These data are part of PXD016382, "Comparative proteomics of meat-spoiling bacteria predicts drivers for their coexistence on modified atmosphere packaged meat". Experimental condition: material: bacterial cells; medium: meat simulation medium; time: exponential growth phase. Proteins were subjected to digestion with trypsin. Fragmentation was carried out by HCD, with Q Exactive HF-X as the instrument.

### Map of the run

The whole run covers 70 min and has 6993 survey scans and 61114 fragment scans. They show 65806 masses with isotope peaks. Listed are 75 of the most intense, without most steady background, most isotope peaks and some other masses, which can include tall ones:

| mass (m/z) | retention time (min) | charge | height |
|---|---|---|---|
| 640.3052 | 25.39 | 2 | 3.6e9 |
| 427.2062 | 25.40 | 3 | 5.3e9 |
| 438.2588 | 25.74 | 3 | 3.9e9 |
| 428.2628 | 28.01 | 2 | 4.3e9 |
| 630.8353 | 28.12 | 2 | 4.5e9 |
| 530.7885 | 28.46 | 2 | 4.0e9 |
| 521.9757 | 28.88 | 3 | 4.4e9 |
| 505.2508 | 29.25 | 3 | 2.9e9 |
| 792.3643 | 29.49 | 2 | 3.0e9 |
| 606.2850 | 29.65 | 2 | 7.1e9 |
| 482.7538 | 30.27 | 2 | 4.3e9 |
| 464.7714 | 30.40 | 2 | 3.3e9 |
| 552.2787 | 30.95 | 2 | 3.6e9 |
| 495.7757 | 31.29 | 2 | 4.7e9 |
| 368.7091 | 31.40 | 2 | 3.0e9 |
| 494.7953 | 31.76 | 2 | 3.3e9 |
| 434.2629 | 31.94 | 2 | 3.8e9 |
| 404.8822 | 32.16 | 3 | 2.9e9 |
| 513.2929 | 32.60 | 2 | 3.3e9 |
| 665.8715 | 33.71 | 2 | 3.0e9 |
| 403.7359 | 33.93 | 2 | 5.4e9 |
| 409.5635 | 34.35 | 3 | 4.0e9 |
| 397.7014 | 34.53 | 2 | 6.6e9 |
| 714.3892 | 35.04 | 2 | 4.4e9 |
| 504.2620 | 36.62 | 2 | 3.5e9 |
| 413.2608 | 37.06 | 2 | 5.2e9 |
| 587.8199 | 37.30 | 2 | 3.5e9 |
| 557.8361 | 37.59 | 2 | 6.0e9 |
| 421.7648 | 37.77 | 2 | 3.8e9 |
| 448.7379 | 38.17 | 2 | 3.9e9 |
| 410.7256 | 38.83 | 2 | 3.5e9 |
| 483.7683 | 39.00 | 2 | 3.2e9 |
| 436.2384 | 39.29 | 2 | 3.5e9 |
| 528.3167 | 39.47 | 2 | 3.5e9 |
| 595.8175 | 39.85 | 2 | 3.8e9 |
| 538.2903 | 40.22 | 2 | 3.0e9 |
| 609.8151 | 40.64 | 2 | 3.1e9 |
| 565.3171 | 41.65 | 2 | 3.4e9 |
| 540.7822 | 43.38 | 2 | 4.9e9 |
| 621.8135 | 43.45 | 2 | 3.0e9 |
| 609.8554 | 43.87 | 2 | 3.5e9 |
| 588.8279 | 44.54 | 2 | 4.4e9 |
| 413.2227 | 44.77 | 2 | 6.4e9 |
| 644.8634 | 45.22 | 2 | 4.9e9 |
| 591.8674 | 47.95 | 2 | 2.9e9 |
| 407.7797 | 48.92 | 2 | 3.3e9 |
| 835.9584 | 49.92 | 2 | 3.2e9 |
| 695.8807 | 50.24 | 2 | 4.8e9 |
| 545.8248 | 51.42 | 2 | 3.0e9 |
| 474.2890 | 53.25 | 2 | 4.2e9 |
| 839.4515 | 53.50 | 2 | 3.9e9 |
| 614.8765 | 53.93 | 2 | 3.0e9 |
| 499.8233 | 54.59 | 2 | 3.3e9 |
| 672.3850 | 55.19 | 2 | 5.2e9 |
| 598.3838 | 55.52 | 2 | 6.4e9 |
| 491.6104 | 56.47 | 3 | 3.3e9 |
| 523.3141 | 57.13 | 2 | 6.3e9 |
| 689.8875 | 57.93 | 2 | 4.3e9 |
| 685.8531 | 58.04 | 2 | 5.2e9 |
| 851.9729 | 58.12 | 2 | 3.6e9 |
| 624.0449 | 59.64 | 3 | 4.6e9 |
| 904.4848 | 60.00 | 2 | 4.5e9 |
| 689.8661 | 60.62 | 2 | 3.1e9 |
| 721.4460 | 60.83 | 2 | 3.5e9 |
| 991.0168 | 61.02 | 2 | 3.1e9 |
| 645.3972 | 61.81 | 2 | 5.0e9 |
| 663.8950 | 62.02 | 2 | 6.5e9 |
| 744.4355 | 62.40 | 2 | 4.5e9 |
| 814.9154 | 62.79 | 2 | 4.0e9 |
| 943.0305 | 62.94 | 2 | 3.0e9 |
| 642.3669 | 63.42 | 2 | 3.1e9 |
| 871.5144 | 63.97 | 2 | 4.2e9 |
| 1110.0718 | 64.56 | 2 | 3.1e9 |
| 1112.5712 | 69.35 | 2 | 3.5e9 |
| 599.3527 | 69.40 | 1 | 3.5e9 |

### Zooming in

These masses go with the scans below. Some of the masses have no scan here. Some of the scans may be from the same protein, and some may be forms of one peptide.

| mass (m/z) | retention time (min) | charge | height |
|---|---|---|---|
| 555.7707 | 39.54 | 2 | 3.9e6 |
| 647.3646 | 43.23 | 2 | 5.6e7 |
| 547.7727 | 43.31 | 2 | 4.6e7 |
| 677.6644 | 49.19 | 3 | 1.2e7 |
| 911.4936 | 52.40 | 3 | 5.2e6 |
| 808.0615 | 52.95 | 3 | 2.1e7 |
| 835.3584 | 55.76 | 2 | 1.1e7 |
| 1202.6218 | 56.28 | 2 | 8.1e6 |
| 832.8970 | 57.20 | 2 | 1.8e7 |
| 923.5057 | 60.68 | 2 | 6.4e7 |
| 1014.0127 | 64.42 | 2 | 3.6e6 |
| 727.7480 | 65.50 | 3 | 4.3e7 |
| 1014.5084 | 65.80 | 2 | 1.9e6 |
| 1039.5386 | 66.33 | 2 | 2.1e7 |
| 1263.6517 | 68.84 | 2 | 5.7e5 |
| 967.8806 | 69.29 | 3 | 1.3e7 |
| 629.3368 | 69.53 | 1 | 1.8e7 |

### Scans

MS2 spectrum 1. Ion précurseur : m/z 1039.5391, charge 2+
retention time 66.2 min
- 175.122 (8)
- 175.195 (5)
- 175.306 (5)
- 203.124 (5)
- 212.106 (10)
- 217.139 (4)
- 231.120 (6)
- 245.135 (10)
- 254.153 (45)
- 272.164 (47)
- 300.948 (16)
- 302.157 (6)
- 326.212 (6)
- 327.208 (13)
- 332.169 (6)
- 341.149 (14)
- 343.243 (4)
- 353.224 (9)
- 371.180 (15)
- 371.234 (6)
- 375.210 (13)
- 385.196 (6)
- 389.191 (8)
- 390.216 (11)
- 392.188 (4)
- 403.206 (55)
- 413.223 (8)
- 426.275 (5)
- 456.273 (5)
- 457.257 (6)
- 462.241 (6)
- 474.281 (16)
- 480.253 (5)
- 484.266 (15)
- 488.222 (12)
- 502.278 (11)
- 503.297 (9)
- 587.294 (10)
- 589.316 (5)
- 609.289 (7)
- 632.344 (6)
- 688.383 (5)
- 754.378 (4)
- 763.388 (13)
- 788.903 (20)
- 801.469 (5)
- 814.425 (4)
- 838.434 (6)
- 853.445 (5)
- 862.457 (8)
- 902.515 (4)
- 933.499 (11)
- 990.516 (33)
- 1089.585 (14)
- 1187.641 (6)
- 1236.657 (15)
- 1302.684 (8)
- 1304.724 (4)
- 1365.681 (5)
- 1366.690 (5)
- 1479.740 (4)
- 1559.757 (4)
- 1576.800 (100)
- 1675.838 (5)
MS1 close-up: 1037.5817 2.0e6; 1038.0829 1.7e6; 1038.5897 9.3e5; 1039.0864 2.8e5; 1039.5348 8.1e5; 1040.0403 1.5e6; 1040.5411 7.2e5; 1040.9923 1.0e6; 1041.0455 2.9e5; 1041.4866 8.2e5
Suggested sequence: ASIMVPNEFVGAVMEISQR
Estimated confidence: 99%
Other candidates: nothing close
Protein: Elongation factor 4 (lepA, A0A2R7ZZX2)
Ion assignments: 175.122 = y(1) | 390.216 = y(3) | 503.297 = y(4) | 632.344 = y(5) | 763.388 = y(6) | 862.457 = y(7) | 933.499 = y(8) | 990.516 = y(9) | 1089.585 = y(10) | 1236.657 = y(11) | 1365.681 = y(12) | 1479.740 = y(13) | 1576.800 = y(14) | 788.903 = y(14)(2+) | 838.434 = y(15)(2+) | 272.164 = b(3) | 403.206 = b(4) | 502.278 = b(5) | 1559.757 = y(14)-NH3 | 254.153 = b(3)-H2O | 385.196 = b(4)-H2O | 484.266 = b(5)-H2O | 375.210 = a(4) | 474.281 = a(5) | 203.124 = internal MV-CO | 212.106 = internal PN | 217.139 = internal IM-CO | 231.120 = internal MV | 245.135 = internal IM | 302.157 = internal AVM | 327.208 = internal VGAV | 332.169 = internal SIM | 341.149 = internal PNE | 488.222 = internal PNEF | 1366.690 = y(12) 13C

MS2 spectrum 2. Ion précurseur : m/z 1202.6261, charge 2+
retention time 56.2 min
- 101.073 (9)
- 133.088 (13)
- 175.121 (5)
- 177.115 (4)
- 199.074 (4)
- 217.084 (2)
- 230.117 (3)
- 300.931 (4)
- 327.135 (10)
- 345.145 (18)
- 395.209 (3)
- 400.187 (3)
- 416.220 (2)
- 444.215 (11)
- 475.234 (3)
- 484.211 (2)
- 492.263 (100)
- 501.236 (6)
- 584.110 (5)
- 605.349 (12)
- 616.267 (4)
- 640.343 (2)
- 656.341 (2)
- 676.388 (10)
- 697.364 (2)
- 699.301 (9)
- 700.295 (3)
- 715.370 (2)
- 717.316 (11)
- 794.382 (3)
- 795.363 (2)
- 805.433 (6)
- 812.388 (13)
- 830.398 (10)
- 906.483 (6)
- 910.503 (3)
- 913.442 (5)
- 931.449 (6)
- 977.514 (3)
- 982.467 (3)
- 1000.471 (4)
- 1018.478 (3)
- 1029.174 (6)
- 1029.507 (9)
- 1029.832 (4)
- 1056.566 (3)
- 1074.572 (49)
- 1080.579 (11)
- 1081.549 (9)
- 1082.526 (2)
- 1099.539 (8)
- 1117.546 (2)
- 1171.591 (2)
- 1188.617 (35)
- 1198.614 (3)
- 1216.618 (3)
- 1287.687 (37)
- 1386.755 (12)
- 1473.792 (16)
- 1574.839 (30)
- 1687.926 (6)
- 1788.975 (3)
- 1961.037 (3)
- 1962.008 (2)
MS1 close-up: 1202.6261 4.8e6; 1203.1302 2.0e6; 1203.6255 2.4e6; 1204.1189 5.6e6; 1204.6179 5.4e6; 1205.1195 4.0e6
Suggested sequence: DTQVGDTITSVVNPATEALPGYR
Estimated confidence: 99%
Other candidates: nothing close
Protein: Elongation factor 4 (lepA, A0A2R7ZZX2)
Ion assignments: 175.121 = y(1) | 395.209 = y(3) | 492.263 = y(4) | 605.349 = y(5) | 676.388 = y(6) | 805.433 = y(7) | 906.483 = y(8) | 977.514 = y(9) | 1074.572 = y(10) | 1188.617 = y(11) | 1287.687 = y(12) | 1386.755 = y(13) | 1473.792 = y(14) | 1574.839 = y(15) | 1687.926 = y(16) | 1788.975 = y(17) | 1961.037 = y(19) | 217.084 = b(2) | 345.145 = b(3) | 444.215 = b(4) | 501.236 = b(5) | 616.267 = b(6) | 717.316 = b(7) | 830.398 = b(8) | 931.449 = b(9) | 1018.478 = b(10) | 1117.546 = b(11) | 1216.618 = b(12) | 475.234 = y(4)-NH3 | 1056.566 = y(10)-H2O | 1171.591 = y(11)-NH3 | 199.074 = b(2)-H2O | 327.135 = b(3)-H2O | 484.211 = b(5)-NH3 | 699.301 = b(7)-H2O | 700.295 = b(7)-NH3 | 812.388 = b(8)-H2O | 913.442 = b(9)-H2O | 1000.471 = b(10)-H2O | 1099.539 = b(11)-H2O | 1198.614 = b(12)-H2O | 416.220 = a(4) | 230.117 = internal TQ | 400.187 = internal QVGD | 101.073 = immonium Q

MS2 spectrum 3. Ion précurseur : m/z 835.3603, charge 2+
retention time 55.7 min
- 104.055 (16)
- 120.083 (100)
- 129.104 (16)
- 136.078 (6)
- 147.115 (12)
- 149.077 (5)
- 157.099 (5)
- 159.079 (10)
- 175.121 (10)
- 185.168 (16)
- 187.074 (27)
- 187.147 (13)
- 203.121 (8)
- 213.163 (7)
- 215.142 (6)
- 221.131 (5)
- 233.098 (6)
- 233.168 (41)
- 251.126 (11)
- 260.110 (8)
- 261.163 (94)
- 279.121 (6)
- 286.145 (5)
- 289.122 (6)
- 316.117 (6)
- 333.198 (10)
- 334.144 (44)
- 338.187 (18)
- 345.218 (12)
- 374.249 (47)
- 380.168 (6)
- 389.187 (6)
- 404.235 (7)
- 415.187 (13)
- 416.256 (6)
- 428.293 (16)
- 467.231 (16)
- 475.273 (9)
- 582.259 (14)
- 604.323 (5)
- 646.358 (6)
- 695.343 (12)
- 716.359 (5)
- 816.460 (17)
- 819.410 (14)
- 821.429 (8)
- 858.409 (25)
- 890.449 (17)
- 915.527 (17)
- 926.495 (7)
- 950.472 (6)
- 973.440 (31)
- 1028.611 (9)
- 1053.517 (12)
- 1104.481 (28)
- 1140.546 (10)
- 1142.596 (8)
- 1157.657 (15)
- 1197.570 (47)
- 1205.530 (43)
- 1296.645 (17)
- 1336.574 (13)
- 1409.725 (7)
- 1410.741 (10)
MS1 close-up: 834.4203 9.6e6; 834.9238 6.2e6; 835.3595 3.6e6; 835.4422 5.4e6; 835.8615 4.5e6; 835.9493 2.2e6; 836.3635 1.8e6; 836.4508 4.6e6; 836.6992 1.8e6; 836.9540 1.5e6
Suggested sequence: GEFMTMDYLDEYR
Estimated confidence: 99%
Other candidates: nothing close
Protein: Elongation factor 4 (lepA, A0A2R7ZZX2)
Ion assignments: 175.121 = y(1) | 338.187 = y(2) | 467.231 = y(3) | 582.259 = y(4) | 695.343 = y(5) | 858.409 = y(6) | 973.440 = y(7) | 1104.481 = y(8) | 1205.530 = y(9) | 1336.574 = y(10) | 187.074 = b(2) | 334.144 = b(3) | 159.079 = a(2) | 380.168 = internal FMT | 104.055 = immonium M | 120.083 = immonium F | 136.078 = immonium Y
Another precursor seems to contribute: VGEEVEIVGITEAPTK, 2+, precursor 835.95. Ions: 147.115 = y(1) | 157.099 = b(2) | 286.145 = b(3) | 345.218 = y(3) | 415.187 = b(4) | 416.256 = y(4) | 816.460 = y(8) | 915.527 = y(9) | 1028.611 = y(10) | 1157.657 = y(11)

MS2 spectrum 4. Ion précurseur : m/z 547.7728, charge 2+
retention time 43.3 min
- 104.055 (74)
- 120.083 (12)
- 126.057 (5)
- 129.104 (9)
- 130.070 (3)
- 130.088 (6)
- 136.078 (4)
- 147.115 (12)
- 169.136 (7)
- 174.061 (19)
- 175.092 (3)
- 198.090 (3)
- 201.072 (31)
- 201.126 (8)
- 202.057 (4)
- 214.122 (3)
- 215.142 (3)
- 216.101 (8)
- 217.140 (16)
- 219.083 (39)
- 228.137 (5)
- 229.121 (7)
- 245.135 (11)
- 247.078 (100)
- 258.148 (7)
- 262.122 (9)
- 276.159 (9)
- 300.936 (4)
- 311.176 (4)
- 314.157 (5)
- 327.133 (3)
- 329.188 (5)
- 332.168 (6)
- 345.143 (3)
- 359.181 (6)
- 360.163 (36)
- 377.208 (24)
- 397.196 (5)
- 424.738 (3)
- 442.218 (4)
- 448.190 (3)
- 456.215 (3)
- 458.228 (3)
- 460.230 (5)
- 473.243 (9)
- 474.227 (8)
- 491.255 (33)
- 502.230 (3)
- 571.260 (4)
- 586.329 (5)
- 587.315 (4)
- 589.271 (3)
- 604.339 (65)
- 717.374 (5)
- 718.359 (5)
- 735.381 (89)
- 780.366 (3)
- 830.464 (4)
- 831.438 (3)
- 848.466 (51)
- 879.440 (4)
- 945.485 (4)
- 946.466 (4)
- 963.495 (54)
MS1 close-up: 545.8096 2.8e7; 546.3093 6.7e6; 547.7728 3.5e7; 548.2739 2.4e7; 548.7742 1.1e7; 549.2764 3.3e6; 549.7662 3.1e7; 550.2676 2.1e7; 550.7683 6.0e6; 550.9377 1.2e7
Suggested sequence: MDIMLNTEK
Estimated confidence: 99%
Other candidates: nothing close
Protein: Elongation factor 4 (lepA, A0A2R7ZZX2)
Ion assignments: 147.115 = y(1) | 276.159 = y(2) | 377.208 = y(3) | 491.255 = y(4) | 604.339 = y(5) | 735.381 = y(6) | 848.466 = y(7) | 424.738 = y(7)(2+) | 963.495 = y(8) | 247.078 = b(2) | 360.163 = b(3) | 129.104 = y(1)-H2O | 130.088 = y(1)-NH3 | 258.148 = y(2)-H2O | 473.243 = y(4)-H2O | 474.227 = y(4)-NH3 | 586.329 = y(5)-H2O | 587.315 = y(5)-NH3 | 717.374 = y(6)-H2O | 718.359 = y(6)-NH3 | 831.438 = y(7)-NH3 | 945.485 = y(8)-H2O | 946.466 = y(8)-NH3 | 219.083 = a(2) | 332.168 = a(3) | 198.090 = internal NT-H2O | 201.126 = internal DI-CO | 216.101 = internal NT | 217.140 = internal IM-CO | 228.137 = internal LN | 229.121 = internal DI | 245.135 = internal IM | 311.176 = internal LNT-H2O | 327.133 = internal NTE-H2O | 329.188 = internal LNT | 345.143 = internal NTE | 359.181 = internal MLN | 458.228 = internal LNTE | 460.230 = internal MLNT | 104.055 = immonium M

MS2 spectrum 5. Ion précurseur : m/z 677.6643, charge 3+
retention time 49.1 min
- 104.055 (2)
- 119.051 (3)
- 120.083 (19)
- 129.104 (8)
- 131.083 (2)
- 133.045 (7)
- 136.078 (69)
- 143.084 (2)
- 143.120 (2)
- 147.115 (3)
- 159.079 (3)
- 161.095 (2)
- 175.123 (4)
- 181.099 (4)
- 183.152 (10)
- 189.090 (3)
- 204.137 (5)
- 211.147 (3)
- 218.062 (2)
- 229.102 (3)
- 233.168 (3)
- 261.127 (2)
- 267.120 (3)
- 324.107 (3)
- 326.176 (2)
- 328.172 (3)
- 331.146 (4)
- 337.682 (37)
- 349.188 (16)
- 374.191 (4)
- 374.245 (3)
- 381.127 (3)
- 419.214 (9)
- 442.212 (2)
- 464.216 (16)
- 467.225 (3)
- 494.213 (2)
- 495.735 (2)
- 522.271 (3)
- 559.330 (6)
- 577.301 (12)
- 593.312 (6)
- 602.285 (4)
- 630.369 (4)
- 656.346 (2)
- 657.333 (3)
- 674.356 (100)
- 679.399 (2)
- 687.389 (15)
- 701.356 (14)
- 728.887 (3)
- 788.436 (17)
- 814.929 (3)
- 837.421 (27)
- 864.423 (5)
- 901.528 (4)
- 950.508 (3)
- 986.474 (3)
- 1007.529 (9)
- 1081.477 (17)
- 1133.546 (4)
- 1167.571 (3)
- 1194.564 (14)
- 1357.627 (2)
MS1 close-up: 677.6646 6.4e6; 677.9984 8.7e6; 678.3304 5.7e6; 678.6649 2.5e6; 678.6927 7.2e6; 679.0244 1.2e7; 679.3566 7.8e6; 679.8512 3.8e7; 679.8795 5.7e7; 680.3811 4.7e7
Suggested sequence: KMNPMVYC(+57.02)GLYPIDSSR
Estimated confidence: 99%
Other candidates: nothing close
Protein: Elongation factor 4 (lepA, A0A2R7ZZX2)
Ion assignments: 175.123 = y(1) | 349.188 = y(3) | 464.216 = y(4) | 577.301 = y(5) | 674.356 = y(6) | 337.682 = y(6)(2+) | 837.421 = y(7) | 419.214 = y(7)(2+) | 950.508 = y(8) | 1007.529 = y(9) | 1167.571 = y(10) | 374.191 = b(3) | 602.285 = b(5) | 701.356 = b(6) | 864.423 = b(7) | 1081.477 = b(9) | 1194.564 = b(10) | 1357.627 = b(11) | 656.346 = y(6)-H2O | 657.333 = y(6)-NH3 | 183.152 = internal PI-CO | 211.147 = internal PI | 218.062 = internal C(+57.02)G | 229.102 = internal PM | 261.127 = internal YP | 324.107 = internal YC(+57.02) | 326.176 = internal PID | 328.172 = internal PMV | 331.146 = internal C(+57.02)GL | 381.127 = internal YC(+57.02)G | 494.213 = internal YC(+57.02)GL | 104.055 = immonium M | 133.045 = immonium C(cam) | 136.078 = immonium Y

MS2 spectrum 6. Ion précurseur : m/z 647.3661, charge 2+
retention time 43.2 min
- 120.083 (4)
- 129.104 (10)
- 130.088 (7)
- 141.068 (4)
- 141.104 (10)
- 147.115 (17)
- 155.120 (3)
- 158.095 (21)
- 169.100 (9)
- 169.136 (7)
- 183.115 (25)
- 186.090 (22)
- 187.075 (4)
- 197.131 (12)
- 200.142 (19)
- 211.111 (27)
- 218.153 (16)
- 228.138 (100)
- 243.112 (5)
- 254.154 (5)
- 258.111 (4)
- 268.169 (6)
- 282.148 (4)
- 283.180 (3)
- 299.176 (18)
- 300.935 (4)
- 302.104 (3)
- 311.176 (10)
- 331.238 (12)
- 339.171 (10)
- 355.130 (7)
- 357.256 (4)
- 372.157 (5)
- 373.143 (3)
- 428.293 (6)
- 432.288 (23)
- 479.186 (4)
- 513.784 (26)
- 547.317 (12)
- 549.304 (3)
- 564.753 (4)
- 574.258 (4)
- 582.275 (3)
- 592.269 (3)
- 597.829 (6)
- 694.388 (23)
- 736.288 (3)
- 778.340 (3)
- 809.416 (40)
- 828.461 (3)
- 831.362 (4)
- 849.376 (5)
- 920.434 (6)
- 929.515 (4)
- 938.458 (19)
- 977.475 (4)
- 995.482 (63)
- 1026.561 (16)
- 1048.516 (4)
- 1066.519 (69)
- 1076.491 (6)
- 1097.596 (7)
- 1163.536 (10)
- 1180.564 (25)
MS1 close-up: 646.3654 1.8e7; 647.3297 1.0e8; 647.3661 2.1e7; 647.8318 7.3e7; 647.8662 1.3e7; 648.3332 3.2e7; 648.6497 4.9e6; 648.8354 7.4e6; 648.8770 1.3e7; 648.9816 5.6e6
Suggested sequence: VPAPTGDLDAPLK
Estimated confidence: 90%
Other candidates: nothing close
Protein: Elongation factor 4 (lepA, A0A2R7ZZX2)
Ion assignments: 147.115 = y(1) | 357.256 = y(3) | 428.293 = y(4) | 828.461 = y(8) | 929.515 = y(9) | 1026.561 = y(10) | 513.784 = y(10)(2+) | 1097.596 = y(11) | 549.304 = y(11)(2+) | 597.829 = y(12)(2+) | 197.131 = b(2) | 268.169 = b(3) | 129.104 = y(1)-H2O | 130.088 = y(1)-NH3 | 169.136 = a(2)
Another precursor seems to contribute: INAGEDFDTLAK, 2+, precursor 647.33. Ions: 218.153 = y(2) | 228.138 = b(2) | 299.176 = b(3) | 331.238 = y(3) | 432.288 = y(4) | 547.317 = y(5) | 694.388 = y(6) | 809.416 = y(7) | 938.458 = y(8) | 995.482 = y(9) | 1066.519 = y(10) | 1180.564 = y(11)

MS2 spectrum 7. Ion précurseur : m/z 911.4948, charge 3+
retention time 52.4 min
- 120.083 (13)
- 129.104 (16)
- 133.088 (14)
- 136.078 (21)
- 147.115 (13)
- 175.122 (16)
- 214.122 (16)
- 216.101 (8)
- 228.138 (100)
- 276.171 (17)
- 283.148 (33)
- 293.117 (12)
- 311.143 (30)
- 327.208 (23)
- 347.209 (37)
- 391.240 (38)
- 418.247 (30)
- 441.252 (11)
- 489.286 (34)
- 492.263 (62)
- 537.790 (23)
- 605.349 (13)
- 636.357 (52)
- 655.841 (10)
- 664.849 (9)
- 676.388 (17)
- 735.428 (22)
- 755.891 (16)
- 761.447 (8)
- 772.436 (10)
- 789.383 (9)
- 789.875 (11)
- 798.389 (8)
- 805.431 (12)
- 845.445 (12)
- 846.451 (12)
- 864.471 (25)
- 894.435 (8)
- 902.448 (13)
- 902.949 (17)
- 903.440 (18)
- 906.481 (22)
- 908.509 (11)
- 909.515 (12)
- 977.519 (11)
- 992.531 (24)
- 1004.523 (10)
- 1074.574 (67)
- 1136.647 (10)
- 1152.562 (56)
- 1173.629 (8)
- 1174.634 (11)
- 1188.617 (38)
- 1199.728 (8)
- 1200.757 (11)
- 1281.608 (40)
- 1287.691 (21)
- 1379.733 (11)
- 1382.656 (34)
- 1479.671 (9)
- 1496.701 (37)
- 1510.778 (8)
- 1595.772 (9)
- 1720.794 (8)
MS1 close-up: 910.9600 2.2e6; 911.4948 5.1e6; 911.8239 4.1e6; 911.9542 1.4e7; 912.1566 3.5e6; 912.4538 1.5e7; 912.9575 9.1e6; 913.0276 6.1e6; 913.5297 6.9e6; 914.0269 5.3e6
Relative to scan 2, this peptide measures about 328.22 Da heavier. Shared peaks include scan 2's y(5), y(6), y(7), y(8), y(9), y(10), y(11) and y(12). Shifted by that mass: scan 2's b(4) to 772.436 (b(7) here).
Suggested sequence: TVKDTQVGDTITSVVNPATEALPGYR
Estimated confidence: 90%
Other candidates: nothing close
Protein: Elongation factor 4 (lepA, A0A2R7ZZX2)
Ion assignments: 175.122 = y(1) | 492.263 = y(4) | 605.349 = y(5) | 676.388 = y(6) | 805.431 = y(7) | 906.481 = y(8) | 977.519 = y(9) | 1074.574 = y(10) | 537.790 = y(10)(2+) | 1188.617 = y(11) | 1287.691 = y(12) | 772.436 = b(7) | 664.849 = b(13)-H2O(2+) | 136.078 = immonium Y
Another precursor seems to contribute: INVNTEC(+57.02)QEVFAAATR, 2+, precursor 911.95. Ions: 228.138 = b(2) | 276.171 = y(2) | 327.208 = b(3) | 347.209 = y(3) | 418.247 = y(4) | 441.252 = b(4) | 489.286 = y(5) | 636.357 = y(6) | 735.428 = y(7) | 864.471 = y(8) | 992.531 = y(9) | 1152.562 = y(10) | 1281.608 = y(11) | 1382.656 = y(12) | 1496.701 = y(13) | 1595.772 = y(14)

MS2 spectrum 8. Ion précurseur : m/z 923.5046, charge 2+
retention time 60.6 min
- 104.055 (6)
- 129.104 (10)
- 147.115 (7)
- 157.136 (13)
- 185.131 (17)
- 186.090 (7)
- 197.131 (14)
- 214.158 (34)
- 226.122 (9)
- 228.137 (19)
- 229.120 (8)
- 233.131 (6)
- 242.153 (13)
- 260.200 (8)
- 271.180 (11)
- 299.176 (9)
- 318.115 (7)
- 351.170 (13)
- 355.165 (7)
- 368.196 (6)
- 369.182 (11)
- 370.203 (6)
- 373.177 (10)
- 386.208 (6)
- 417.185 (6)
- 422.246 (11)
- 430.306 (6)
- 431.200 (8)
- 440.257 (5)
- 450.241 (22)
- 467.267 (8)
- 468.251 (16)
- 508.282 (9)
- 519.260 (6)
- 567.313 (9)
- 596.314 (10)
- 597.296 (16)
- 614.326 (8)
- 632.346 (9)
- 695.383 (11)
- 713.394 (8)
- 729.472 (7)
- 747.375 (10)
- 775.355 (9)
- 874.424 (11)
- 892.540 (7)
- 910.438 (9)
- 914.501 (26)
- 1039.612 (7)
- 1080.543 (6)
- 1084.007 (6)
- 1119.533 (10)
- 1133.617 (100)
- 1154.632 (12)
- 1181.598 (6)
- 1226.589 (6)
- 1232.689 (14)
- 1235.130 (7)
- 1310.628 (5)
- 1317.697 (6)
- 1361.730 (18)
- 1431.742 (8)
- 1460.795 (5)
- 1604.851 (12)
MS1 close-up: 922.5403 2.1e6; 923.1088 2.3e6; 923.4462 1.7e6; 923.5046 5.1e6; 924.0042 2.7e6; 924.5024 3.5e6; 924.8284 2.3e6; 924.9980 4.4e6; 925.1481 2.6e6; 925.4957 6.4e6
Suggested sequence: QIGSVEVPQEAFMAVLK
Estimated confidence: 99%
Other candidates: nothing close
Protein: Elongation factor 4 (lepA, A0A2R7ZZX2)
Ion assignments: 147.115 = y(1) | 260.200 = y(2) | 430.306 = y(4) | 1133.617 = y(10) | 567.313 = y(10)(2+) | 1232.689 = y(11) | 1361.730 = y(12) | 1460.795 = y(13) | 1604.851 = y(15) | 242.153 = b(2) | 299.176 = b(3) | 386.208 = b(4) | 614.326 = b(6) | 713.394 = b(7) | 129.104 = y(1)-H2O | 368.196 = b(4)-H2O | 369.182 = b(4)-NH3 | 467.267 = b(5)-H2O | 468.251 = b(5)-NH3 | 596.314 = b(6)-H2O | 597.296 = b(6)-NH3 | 695.383 = b(7)-H2O | 214.158 = a(2) | 271.180 = a(3) | 914.501 = precursor-H2O(2+) | 197.131 = internal VP | 226.122 = internal PQ | 229.120 = internal VE | 355.165 = internal PQE | 373.177 = internal GSVE | 104.055 = immonium M

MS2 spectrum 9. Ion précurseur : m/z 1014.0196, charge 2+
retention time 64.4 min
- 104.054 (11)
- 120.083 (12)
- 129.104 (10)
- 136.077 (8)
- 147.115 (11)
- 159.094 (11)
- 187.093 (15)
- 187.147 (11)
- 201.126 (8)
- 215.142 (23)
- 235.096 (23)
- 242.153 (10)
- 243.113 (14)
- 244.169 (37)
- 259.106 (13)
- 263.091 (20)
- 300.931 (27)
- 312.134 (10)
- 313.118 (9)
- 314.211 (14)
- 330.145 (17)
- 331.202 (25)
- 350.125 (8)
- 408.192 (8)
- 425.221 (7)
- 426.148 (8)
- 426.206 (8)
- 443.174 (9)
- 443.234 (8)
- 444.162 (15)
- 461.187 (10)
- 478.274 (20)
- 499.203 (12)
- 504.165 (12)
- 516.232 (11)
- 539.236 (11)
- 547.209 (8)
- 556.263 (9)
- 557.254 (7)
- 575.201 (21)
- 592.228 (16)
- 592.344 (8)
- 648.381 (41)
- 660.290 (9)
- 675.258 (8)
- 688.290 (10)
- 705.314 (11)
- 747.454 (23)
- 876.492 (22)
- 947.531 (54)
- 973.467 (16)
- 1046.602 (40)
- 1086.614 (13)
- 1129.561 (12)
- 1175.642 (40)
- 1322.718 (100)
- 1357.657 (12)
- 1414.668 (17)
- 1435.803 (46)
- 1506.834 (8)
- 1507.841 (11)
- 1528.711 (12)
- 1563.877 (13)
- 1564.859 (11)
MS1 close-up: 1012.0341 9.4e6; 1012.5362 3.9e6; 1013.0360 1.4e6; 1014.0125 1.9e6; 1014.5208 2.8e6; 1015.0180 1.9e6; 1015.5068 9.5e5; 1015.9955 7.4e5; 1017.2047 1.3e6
Suggested sequence: MMSNGAIFEVAEVGIFSPK
Estimated confidence: 99%
Other candidates: nothing close
Protein: Elongation factor 4 (lepA, A0A2R7ZZX2)
Ion assignments: 147.115 = y(1) | 244.169 = y(2) | 331.202 = y(3) | 478.274 = y(4) | 648.381 = y(6) | 747.454 = y(7) | 876.492 = y(8) | 947.531 = y(9) | 1046.602 = y(10) | 1175.642 = y(11) | 1322.718 = y(12) | 1435.803 = y(13) | 1506.834 = y(14) | 1563.877 = y(15) | 263.091 = b(2) | 350.125 = b(3) | 592.228 = b(6) | 705.314 = b(7) | 129.104 = y(1)-H2O | 504.165 = b(5)-NH3 | 575.201 = b(6)-NH3 | 688.290 = b(7)-NH3 | 235.096 = a(2) | 242.153 = internal GAI | 243.113 = internal NGA | 259.106 = internal SNG | 330.145 = internal SNGA | 104.054 = immonium M | 120.083 = immonium F | 1507.841 = y(14) 13C

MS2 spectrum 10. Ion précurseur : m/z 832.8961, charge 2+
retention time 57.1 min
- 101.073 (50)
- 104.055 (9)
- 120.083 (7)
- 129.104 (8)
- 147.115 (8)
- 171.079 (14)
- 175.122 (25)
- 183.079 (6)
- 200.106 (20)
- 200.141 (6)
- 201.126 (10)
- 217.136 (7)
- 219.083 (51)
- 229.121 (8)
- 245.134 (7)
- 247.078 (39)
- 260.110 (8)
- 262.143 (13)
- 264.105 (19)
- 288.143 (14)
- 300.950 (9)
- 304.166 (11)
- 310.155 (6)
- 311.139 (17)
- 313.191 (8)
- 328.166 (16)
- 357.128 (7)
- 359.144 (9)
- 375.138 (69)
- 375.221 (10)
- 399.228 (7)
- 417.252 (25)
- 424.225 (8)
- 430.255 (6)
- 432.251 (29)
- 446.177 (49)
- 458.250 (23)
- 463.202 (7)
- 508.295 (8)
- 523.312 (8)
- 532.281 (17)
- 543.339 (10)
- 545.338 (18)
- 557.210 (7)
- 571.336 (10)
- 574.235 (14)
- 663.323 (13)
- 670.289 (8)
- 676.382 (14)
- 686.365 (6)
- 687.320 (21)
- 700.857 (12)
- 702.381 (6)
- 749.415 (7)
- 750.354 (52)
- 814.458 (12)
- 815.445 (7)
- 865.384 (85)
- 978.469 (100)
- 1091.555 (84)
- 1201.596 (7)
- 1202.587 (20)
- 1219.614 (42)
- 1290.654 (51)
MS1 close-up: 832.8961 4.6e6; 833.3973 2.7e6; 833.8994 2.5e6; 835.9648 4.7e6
Suggested sequence: DMQAQLLDSMDLER
Estimated confidence: 99%
Other candidates: nothing close
Protein: Elongation factor 4 (lepA, A0A2R7ZZX2)
Ion assignments: 175.122 = y(1) | 304.166 = y(2) | 417.252 = y(3) | 532.281 = y(4) | 663.323 = y(5) | 750.354 = y(6) | 865.384 = y(7) | 978.469 = y(8) | 1091.555 = y(9) | 1219.614 = y(10) | 1290.654 = y(11) | 247.078 = b(2) | 375.138 = b(3) | 446.177 = b(4) | 574.235 = b(5) | 687.320 = b(6) | 1201.596 = y(10)-H2O | 1202.587 = y(10)-NH3 | 700.857 = y(12)-H2O(2+) | 357.128 = b(3)-H2O | 557.210 = b(5)-NH3 | 670.289 = b(6)-NH3 | 219.083 = a(2) | 200.106 = internal QA | 201.126 = internal LD-CO | 229.121 = internal LD | 260.110 = internal MQ | 313.191 = internal AQL | 328.166 = internal QAQ | 101.073 = immonium Q | 104.055 = immonium M

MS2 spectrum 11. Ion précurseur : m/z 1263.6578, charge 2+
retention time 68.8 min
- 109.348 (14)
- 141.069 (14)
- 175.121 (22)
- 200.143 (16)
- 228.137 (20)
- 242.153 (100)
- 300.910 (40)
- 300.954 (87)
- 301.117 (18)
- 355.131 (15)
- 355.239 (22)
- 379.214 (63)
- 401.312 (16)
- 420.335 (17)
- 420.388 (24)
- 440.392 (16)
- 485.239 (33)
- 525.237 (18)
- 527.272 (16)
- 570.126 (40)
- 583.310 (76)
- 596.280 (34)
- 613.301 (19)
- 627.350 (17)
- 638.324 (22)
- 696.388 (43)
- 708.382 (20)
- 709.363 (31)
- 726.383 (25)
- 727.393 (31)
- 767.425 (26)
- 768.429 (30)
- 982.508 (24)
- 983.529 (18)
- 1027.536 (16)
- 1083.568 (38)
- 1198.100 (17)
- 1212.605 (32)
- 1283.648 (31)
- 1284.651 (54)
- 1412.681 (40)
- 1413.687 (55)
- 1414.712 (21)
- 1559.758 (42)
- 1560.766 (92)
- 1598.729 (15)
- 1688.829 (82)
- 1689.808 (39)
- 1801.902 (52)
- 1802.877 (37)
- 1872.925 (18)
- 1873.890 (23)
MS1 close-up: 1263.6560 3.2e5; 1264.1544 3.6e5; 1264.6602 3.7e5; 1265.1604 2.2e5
Suggested sequence: LQLNDAALQFEAETSQALGFGFR
Estimated confidence: 99%
Other candidates: nothing close
Protein: Elongation factor 4 (lepA, A0A2R7ZZX2)
Ion assignments: 175.121 = y(1) | 379.214 = y(3) | 583.310 = y(5) | 696.388 = y(6) | 767.425 = y(7) | 982.508 = y(9) | 1083.568 = y(10) | 1212.605 = y(11) | 1283.648 = y(12) | 1412.681 = y(13) | 1559.758 = y(14) | 242.153 = b(2) | 355.239 = b(3) | 726.383 = b(7) | 1198.100 = y(22)-H2O(2+) | 638.324 = b(6)-NH3 | 708.382 = b(7)-H2O | 709.363 = b(7)-NH3 | 301.117 = internal NDA | 1413.687 = y(13) 13C

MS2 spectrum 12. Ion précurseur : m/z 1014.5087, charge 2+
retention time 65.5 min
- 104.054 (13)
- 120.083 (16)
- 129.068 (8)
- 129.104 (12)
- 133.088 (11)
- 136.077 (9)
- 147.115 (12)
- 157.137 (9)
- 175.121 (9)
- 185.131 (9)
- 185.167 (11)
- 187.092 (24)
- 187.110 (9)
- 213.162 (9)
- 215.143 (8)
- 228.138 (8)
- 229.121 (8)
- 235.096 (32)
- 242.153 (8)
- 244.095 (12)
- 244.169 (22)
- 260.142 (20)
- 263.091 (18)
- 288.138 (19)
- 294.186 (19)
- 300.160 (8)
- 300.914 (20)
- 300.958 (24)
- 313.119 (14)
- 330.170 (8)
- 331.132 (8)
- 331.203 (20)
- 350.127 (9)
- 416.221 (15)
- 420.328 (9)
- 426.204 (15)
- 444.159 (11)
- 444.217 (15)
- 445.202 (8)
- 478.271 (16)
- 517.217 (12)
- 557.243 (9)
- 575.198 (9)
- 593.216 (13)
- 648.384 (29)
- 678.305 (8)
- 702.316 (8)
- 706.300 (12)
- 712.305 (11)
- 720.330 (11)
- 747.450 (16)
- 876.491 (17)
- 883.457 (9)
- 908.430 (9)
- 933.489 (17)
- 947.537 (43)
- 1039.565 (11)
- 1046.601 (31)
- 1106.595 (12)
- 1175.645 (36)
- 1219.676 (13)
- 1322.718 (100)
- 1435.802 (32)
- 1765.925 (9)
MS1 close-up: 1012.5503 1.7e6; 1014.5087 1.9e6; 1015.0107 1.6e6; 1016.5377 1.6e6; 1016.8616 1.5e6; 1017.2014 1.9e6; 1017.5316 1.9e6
Compared with scan 9, this peptide measures about 0.98 Da heavier. Recurring here: scan 9's y(6), y(7), y(8), y(9), y(10), y(11), y(12) and y(13). Shifted by that mass: that scan's b(6) to 593.216, b(7) to 706.300.
Suggested sequence: MMSN(+0.98)GAIFEVAEVGIFSPK
Estimated confidence: 95%
Other candidates: nothing close
Protein: Elongation factor 4 (lepA, A0A2R7ZZX2)
Ion assignments: 147.115 = y(1) | 244.169 = y(2) | 331.203 = y(3) | 478.271 = y(4) | 648.384 = y(6) | 747.450 = y(7) | 876.491 = y(8) | 947.537 = y(9) | 1046.601 = y(10) | 1175.645 = y(11) | 1322.718 = y(12) | 1435.802 = y(13) | 1765.925 = y(17) | 883.457 = y(17)(2+) | 263.091 = b(2) | 350.127 = b(3) | 593.216 = b(6) | 706.300 = b(7) | 129.104 = y(1)-H2O | 575.198 = b(6)-H2O | 235.096 = a(2) | 678.305 = a(7) | 129.068 = internal GA | 157.137 = internal AI-CO | 185.131 = internal AI | 229.121 = internal EV | 242.153 = internal GAI | 244.095 = internal N(+0.98)GA | 300.160 = internal EVA | 331.132 = internal SN(+0.98)GA | 104.054 = immonium M | 120.083 = immonium F

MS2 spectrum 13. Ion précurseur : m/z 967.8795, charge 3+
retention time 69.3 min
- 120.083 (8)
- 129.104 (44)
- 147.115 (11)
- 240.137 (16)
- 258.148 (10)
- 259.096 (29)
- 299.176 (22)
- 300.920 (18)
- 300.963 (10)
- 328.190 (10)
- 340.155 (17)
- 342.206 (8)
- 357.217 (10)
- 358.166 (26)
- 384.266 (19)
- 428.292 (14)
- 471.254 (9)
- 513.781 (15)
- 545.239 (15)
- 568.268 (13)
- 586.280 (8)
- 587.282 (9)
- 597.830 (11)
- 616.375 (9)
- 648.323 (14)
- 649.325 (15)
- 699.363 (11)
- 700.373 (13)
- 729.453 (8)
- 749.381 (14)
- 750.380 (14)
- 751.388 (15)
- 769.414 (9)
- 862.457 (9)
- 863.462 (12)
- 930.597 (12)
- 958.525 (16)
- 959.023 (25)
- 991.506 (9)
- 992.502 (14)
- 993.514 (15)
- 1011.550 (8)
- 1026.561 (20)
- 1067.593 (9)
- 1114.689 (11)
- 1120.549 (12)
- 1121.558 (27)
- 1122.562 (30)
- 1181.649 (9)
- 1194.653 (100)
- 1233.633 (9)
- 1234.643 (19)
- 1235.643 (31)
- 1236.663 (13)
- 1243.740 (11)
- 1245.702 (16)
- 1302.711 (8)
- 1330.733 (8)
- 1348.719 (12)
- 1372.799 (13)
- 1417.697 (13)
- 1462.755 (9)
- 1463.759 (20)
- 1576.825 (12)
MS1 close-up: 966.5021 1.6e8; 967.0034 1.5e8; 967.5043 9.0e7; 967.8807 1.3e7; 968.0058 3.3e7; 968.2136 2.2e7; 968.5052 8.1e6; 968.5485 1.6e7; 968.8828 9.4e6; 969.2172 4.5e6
Relative to scan 6, this peptide measures about 1607.90 Da heavier. Shared peaks include that scan's y(1), y(4), y(10), y(10)(2+) and y(12)(2+).
Suggested sequence: AGIGIEDILEQIVEKVPAPTGDLDAPLK
Estimated confidence: 90%
Other candidates: nothing close
Protein: Elongation factor 4 (lepA, A0A2R7ZZX2)
Ion assignments: 147.115 = y(1) | 428.292 = y(4) | 1026.561 = y(10) | 513.781 = y(10)(2+) | 1194.653 = y(12) | 597.830 = y(12)(2+) | 1330.733 = y(25)(2+) | 299.176 = b(4) | 769.414 = b(8) | 1011.550 = b(10) | 129.104 = y(1)-H2O | 340.155 = internal IED-H2O | 342.206 = internal DIL | 357.217 = internal VEK | 358.166 = internal IED | 471.254 = internal IEDI

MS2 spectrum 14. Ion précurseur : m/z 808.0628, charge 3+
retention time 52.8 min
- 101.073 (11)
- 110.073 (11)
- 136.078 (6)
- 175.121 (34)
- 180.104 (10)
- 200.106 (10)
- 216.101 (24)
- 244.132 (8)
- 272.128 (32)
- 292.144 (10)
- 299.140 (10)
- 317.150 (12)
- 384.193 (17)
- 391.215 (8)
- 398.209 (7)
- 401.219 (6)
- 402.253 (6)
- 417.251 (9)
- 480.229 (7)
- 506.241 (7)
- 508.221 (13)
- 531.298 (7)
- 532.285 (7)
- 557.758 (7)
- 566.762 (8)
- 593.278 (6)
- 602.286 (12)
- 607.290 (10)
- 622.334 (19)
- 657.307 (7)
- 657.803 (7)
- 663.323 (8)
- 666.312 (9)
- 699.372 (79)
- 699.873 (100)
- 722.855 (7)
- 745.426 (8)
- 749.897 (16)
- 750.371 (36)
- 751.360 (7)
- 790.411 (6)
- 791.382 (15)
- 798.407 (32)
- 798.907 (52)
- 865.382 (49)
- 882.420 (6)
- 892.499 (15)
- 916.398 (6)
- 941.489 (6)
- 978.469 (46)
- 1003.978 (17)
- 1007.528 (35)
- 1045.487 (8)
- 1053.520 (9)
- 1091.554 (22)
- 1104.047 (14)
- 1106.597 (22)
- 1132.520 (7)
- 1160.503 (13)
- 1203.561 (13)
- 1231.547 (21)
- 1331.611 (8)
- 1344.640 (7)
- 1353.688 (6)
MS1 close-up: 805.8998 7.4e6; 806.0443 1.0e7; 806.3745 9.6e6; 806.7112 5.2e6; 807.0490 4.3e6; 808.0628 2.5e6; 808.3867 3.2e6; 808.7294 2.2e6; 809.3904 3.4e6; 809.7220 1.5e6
Compared with scan 10, this peptide measures about 757.39 Da heavier. Shared peaks include scan 10's y(1), y(3), y(4), y(5), y(7), y(8) and y(9). Shifted by that mass: that scan's b(3) to 1132.520 (b(10) here), b(4) to 1203.561 (b(11) here), b(5) to 1331.611 (b(12) here).
Suggested sequence: TNTVADRDMQAQLLDSMDLER
Estimated confidence: 99%
Other candidates: nothing close
Protein: Elongation factor 4 (lepA, A0A2R7ZZX2)
Ion assignments: 175.121 = y(1) | 417.251 = y(3) | 532.285 = y(4) | 663.323 = y(5) | 865.382 = y(7) | 978.469 = y(8) | 1091.554 = y(9) | 1003.978 = y(17)(2+) | 1053.520 = y(18)(2+) | 1104.047 = y(19)(2+) | 216.101 = b(2) | 317.150 = b(3) | 602.286 = b(6) | 1132.520 = b(10) | 566.762 = b(10)(2+) | 1203.561 = b(11) | 1331.611 = b(12) | 666.312 = b(12)(2+) | 722.855 = b(13)(2+) | 299.140 = b(3)-H2O | 398.209 = b(4)-H2O | 557.758 = b(10)-H2O(2+) | 593.278 = b(11)-H2O(2+) | 657.307 = b(12)-H2O(2+) | 657.803 = b(12)-NH3(2+) | 101.073 = immonium Q
Another precursor seems to contribute: DGVIADYETTAAMMK, 2+, precursor 808.38. Ions: 272.128 = b(3) | 882.420 = y(8) | 1045.487 = y(9) | 1231.547 = y(11) | 1344.640 = y(12)

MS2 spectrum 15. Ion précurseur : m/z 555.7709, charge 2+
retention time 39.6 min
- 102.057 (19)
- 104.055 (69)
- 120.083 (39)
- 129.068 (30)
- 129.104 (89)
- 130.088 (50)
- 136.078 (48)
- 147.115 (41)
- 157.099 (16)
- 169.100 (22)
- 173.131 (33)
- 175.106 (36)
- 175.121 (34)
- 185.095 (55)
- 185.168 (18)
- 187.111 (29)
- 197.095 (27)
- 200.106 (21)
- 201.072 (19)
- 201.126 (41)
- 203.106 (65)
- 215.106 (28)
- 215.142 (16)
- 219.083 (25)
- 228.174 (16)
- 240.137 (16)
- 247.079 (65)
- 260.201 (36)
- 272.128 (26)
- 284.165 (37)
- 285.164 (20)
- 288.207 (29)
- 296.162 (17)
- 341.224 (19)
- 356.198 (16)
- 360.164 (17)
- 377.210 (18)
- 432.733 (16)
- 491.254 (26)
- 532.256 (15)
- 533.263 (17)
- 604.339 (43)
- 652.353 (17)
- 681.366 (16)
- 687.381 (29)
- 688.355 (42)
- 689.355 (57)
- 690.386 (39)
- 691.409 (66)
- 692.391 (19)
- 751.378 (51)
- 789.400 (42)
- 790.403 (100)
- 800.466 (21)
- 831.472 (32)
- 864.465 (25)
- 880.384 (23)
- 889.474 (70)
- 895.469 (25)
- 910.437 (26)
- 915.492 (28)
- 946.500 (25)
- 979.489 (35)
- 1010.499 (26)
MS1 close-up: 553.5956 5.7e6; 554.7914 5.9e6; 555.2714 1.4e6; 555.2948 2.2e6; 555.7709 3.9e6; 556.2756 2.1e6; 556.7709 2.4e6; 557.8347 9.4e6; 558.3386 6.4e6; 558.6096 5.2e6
Relative to scan 4, this peptide measures about 16.00 Da heavier. Recurring here: that scan's b(2), b(3), y(1), y(3), y(4) and y(5). Shifted by that mass, divided by the ion's charge: scan 4's y(6) to 751.378, y(7) to 864.465, y(7)(2+) to 432.733, y(8) to 979.489.
Suggested sequence: MDIM(+15.99)LNTEK
Estimated confidence: 99%
Other candidates: nothing close
Protein: Elongation factor 4 (lepA, A0A2R7ZZX2)
Ion assignments: 147.115 = y(1) | 377.210 = y(3) | 491.254 = y(4) | 604.339 = y(5) | 751.378 = y(6) | 864.465 = y(7) | 432.733 = y(7)(2+) | 979.489 = y(8) | 247.079 = b(2) | 360.164 = b(3) | 129.104 = y(1)-H2O | 130.088 = y(1)-NH3 | 687.381 = y(6)-CH4SO | 800.466 = y(7)-CH4SO | 915.492 = y(8)-CH4SO | 219.083 = a(2) | 102.057 = immonium E | 104.055 = immonium M

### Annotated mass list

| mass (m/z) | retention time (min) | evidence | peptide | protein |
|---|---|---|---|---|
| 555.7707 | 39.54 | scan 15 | MDIM(+15.99)LNTEK | lepA |
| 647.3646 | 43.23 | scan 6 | VPAPTGDLDAPLK | lepA |
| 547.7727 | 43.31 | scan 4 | MDIMLNTEK | lepA |
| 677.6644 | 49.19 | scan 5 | KMNPMVYC(+57.02)GLYPIDSSR | lepA |
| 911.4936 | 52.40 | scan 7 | TVKDTQVGDTITSVVNPATEALPGYR | lepA |
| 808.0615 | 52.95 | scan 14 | TNTVADRDMQAQLLDSMDLER | lepA |
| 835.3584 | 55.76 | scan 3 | GEFMTMDYLDEYR | lepA |
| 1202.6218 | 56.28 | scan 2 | DTQVGDTITSVVNPATEALPGYR | lepA |
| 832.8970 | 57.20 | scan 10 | DMQAQLLDSMDLER | lepA |
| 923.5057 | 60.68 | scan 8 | QIGSVEVPQEAFMAVLK | lepA |
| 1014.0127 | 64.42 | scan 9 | MMSNGAIFEVAEVGIFSPK | lepA |
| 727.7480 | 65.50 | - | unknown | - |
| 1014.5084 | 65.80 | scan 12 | MMSN(+0.98)GAIFEVAEVGIFSPK | lepA |
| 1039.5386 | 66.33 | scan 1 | ASIMVPNEFVGAVMEISQR | lepA |
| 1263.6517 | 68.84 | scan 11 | LQLNDAALQFEAETSQALGFGFR | lepA |
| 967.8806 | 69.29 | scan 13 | AGIGIEDILEQIVEKVPAPTGDLDAPLK | lepA |
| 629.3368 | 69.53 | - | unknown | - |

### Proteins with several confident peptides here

- Scans 1, 2, 3, 4, 5, 6, 7, 8, 9, 10, 11, 12, 13, 14 and 15: 13 peptides of Elongation factor 4 (lepA, A0A2R7ZZX2). These scans cover residues 37-57, 174-201, 234-252, 273-315, 326-348, 415-433, 436-448, 493-501 and 587-603 of its 611 residues.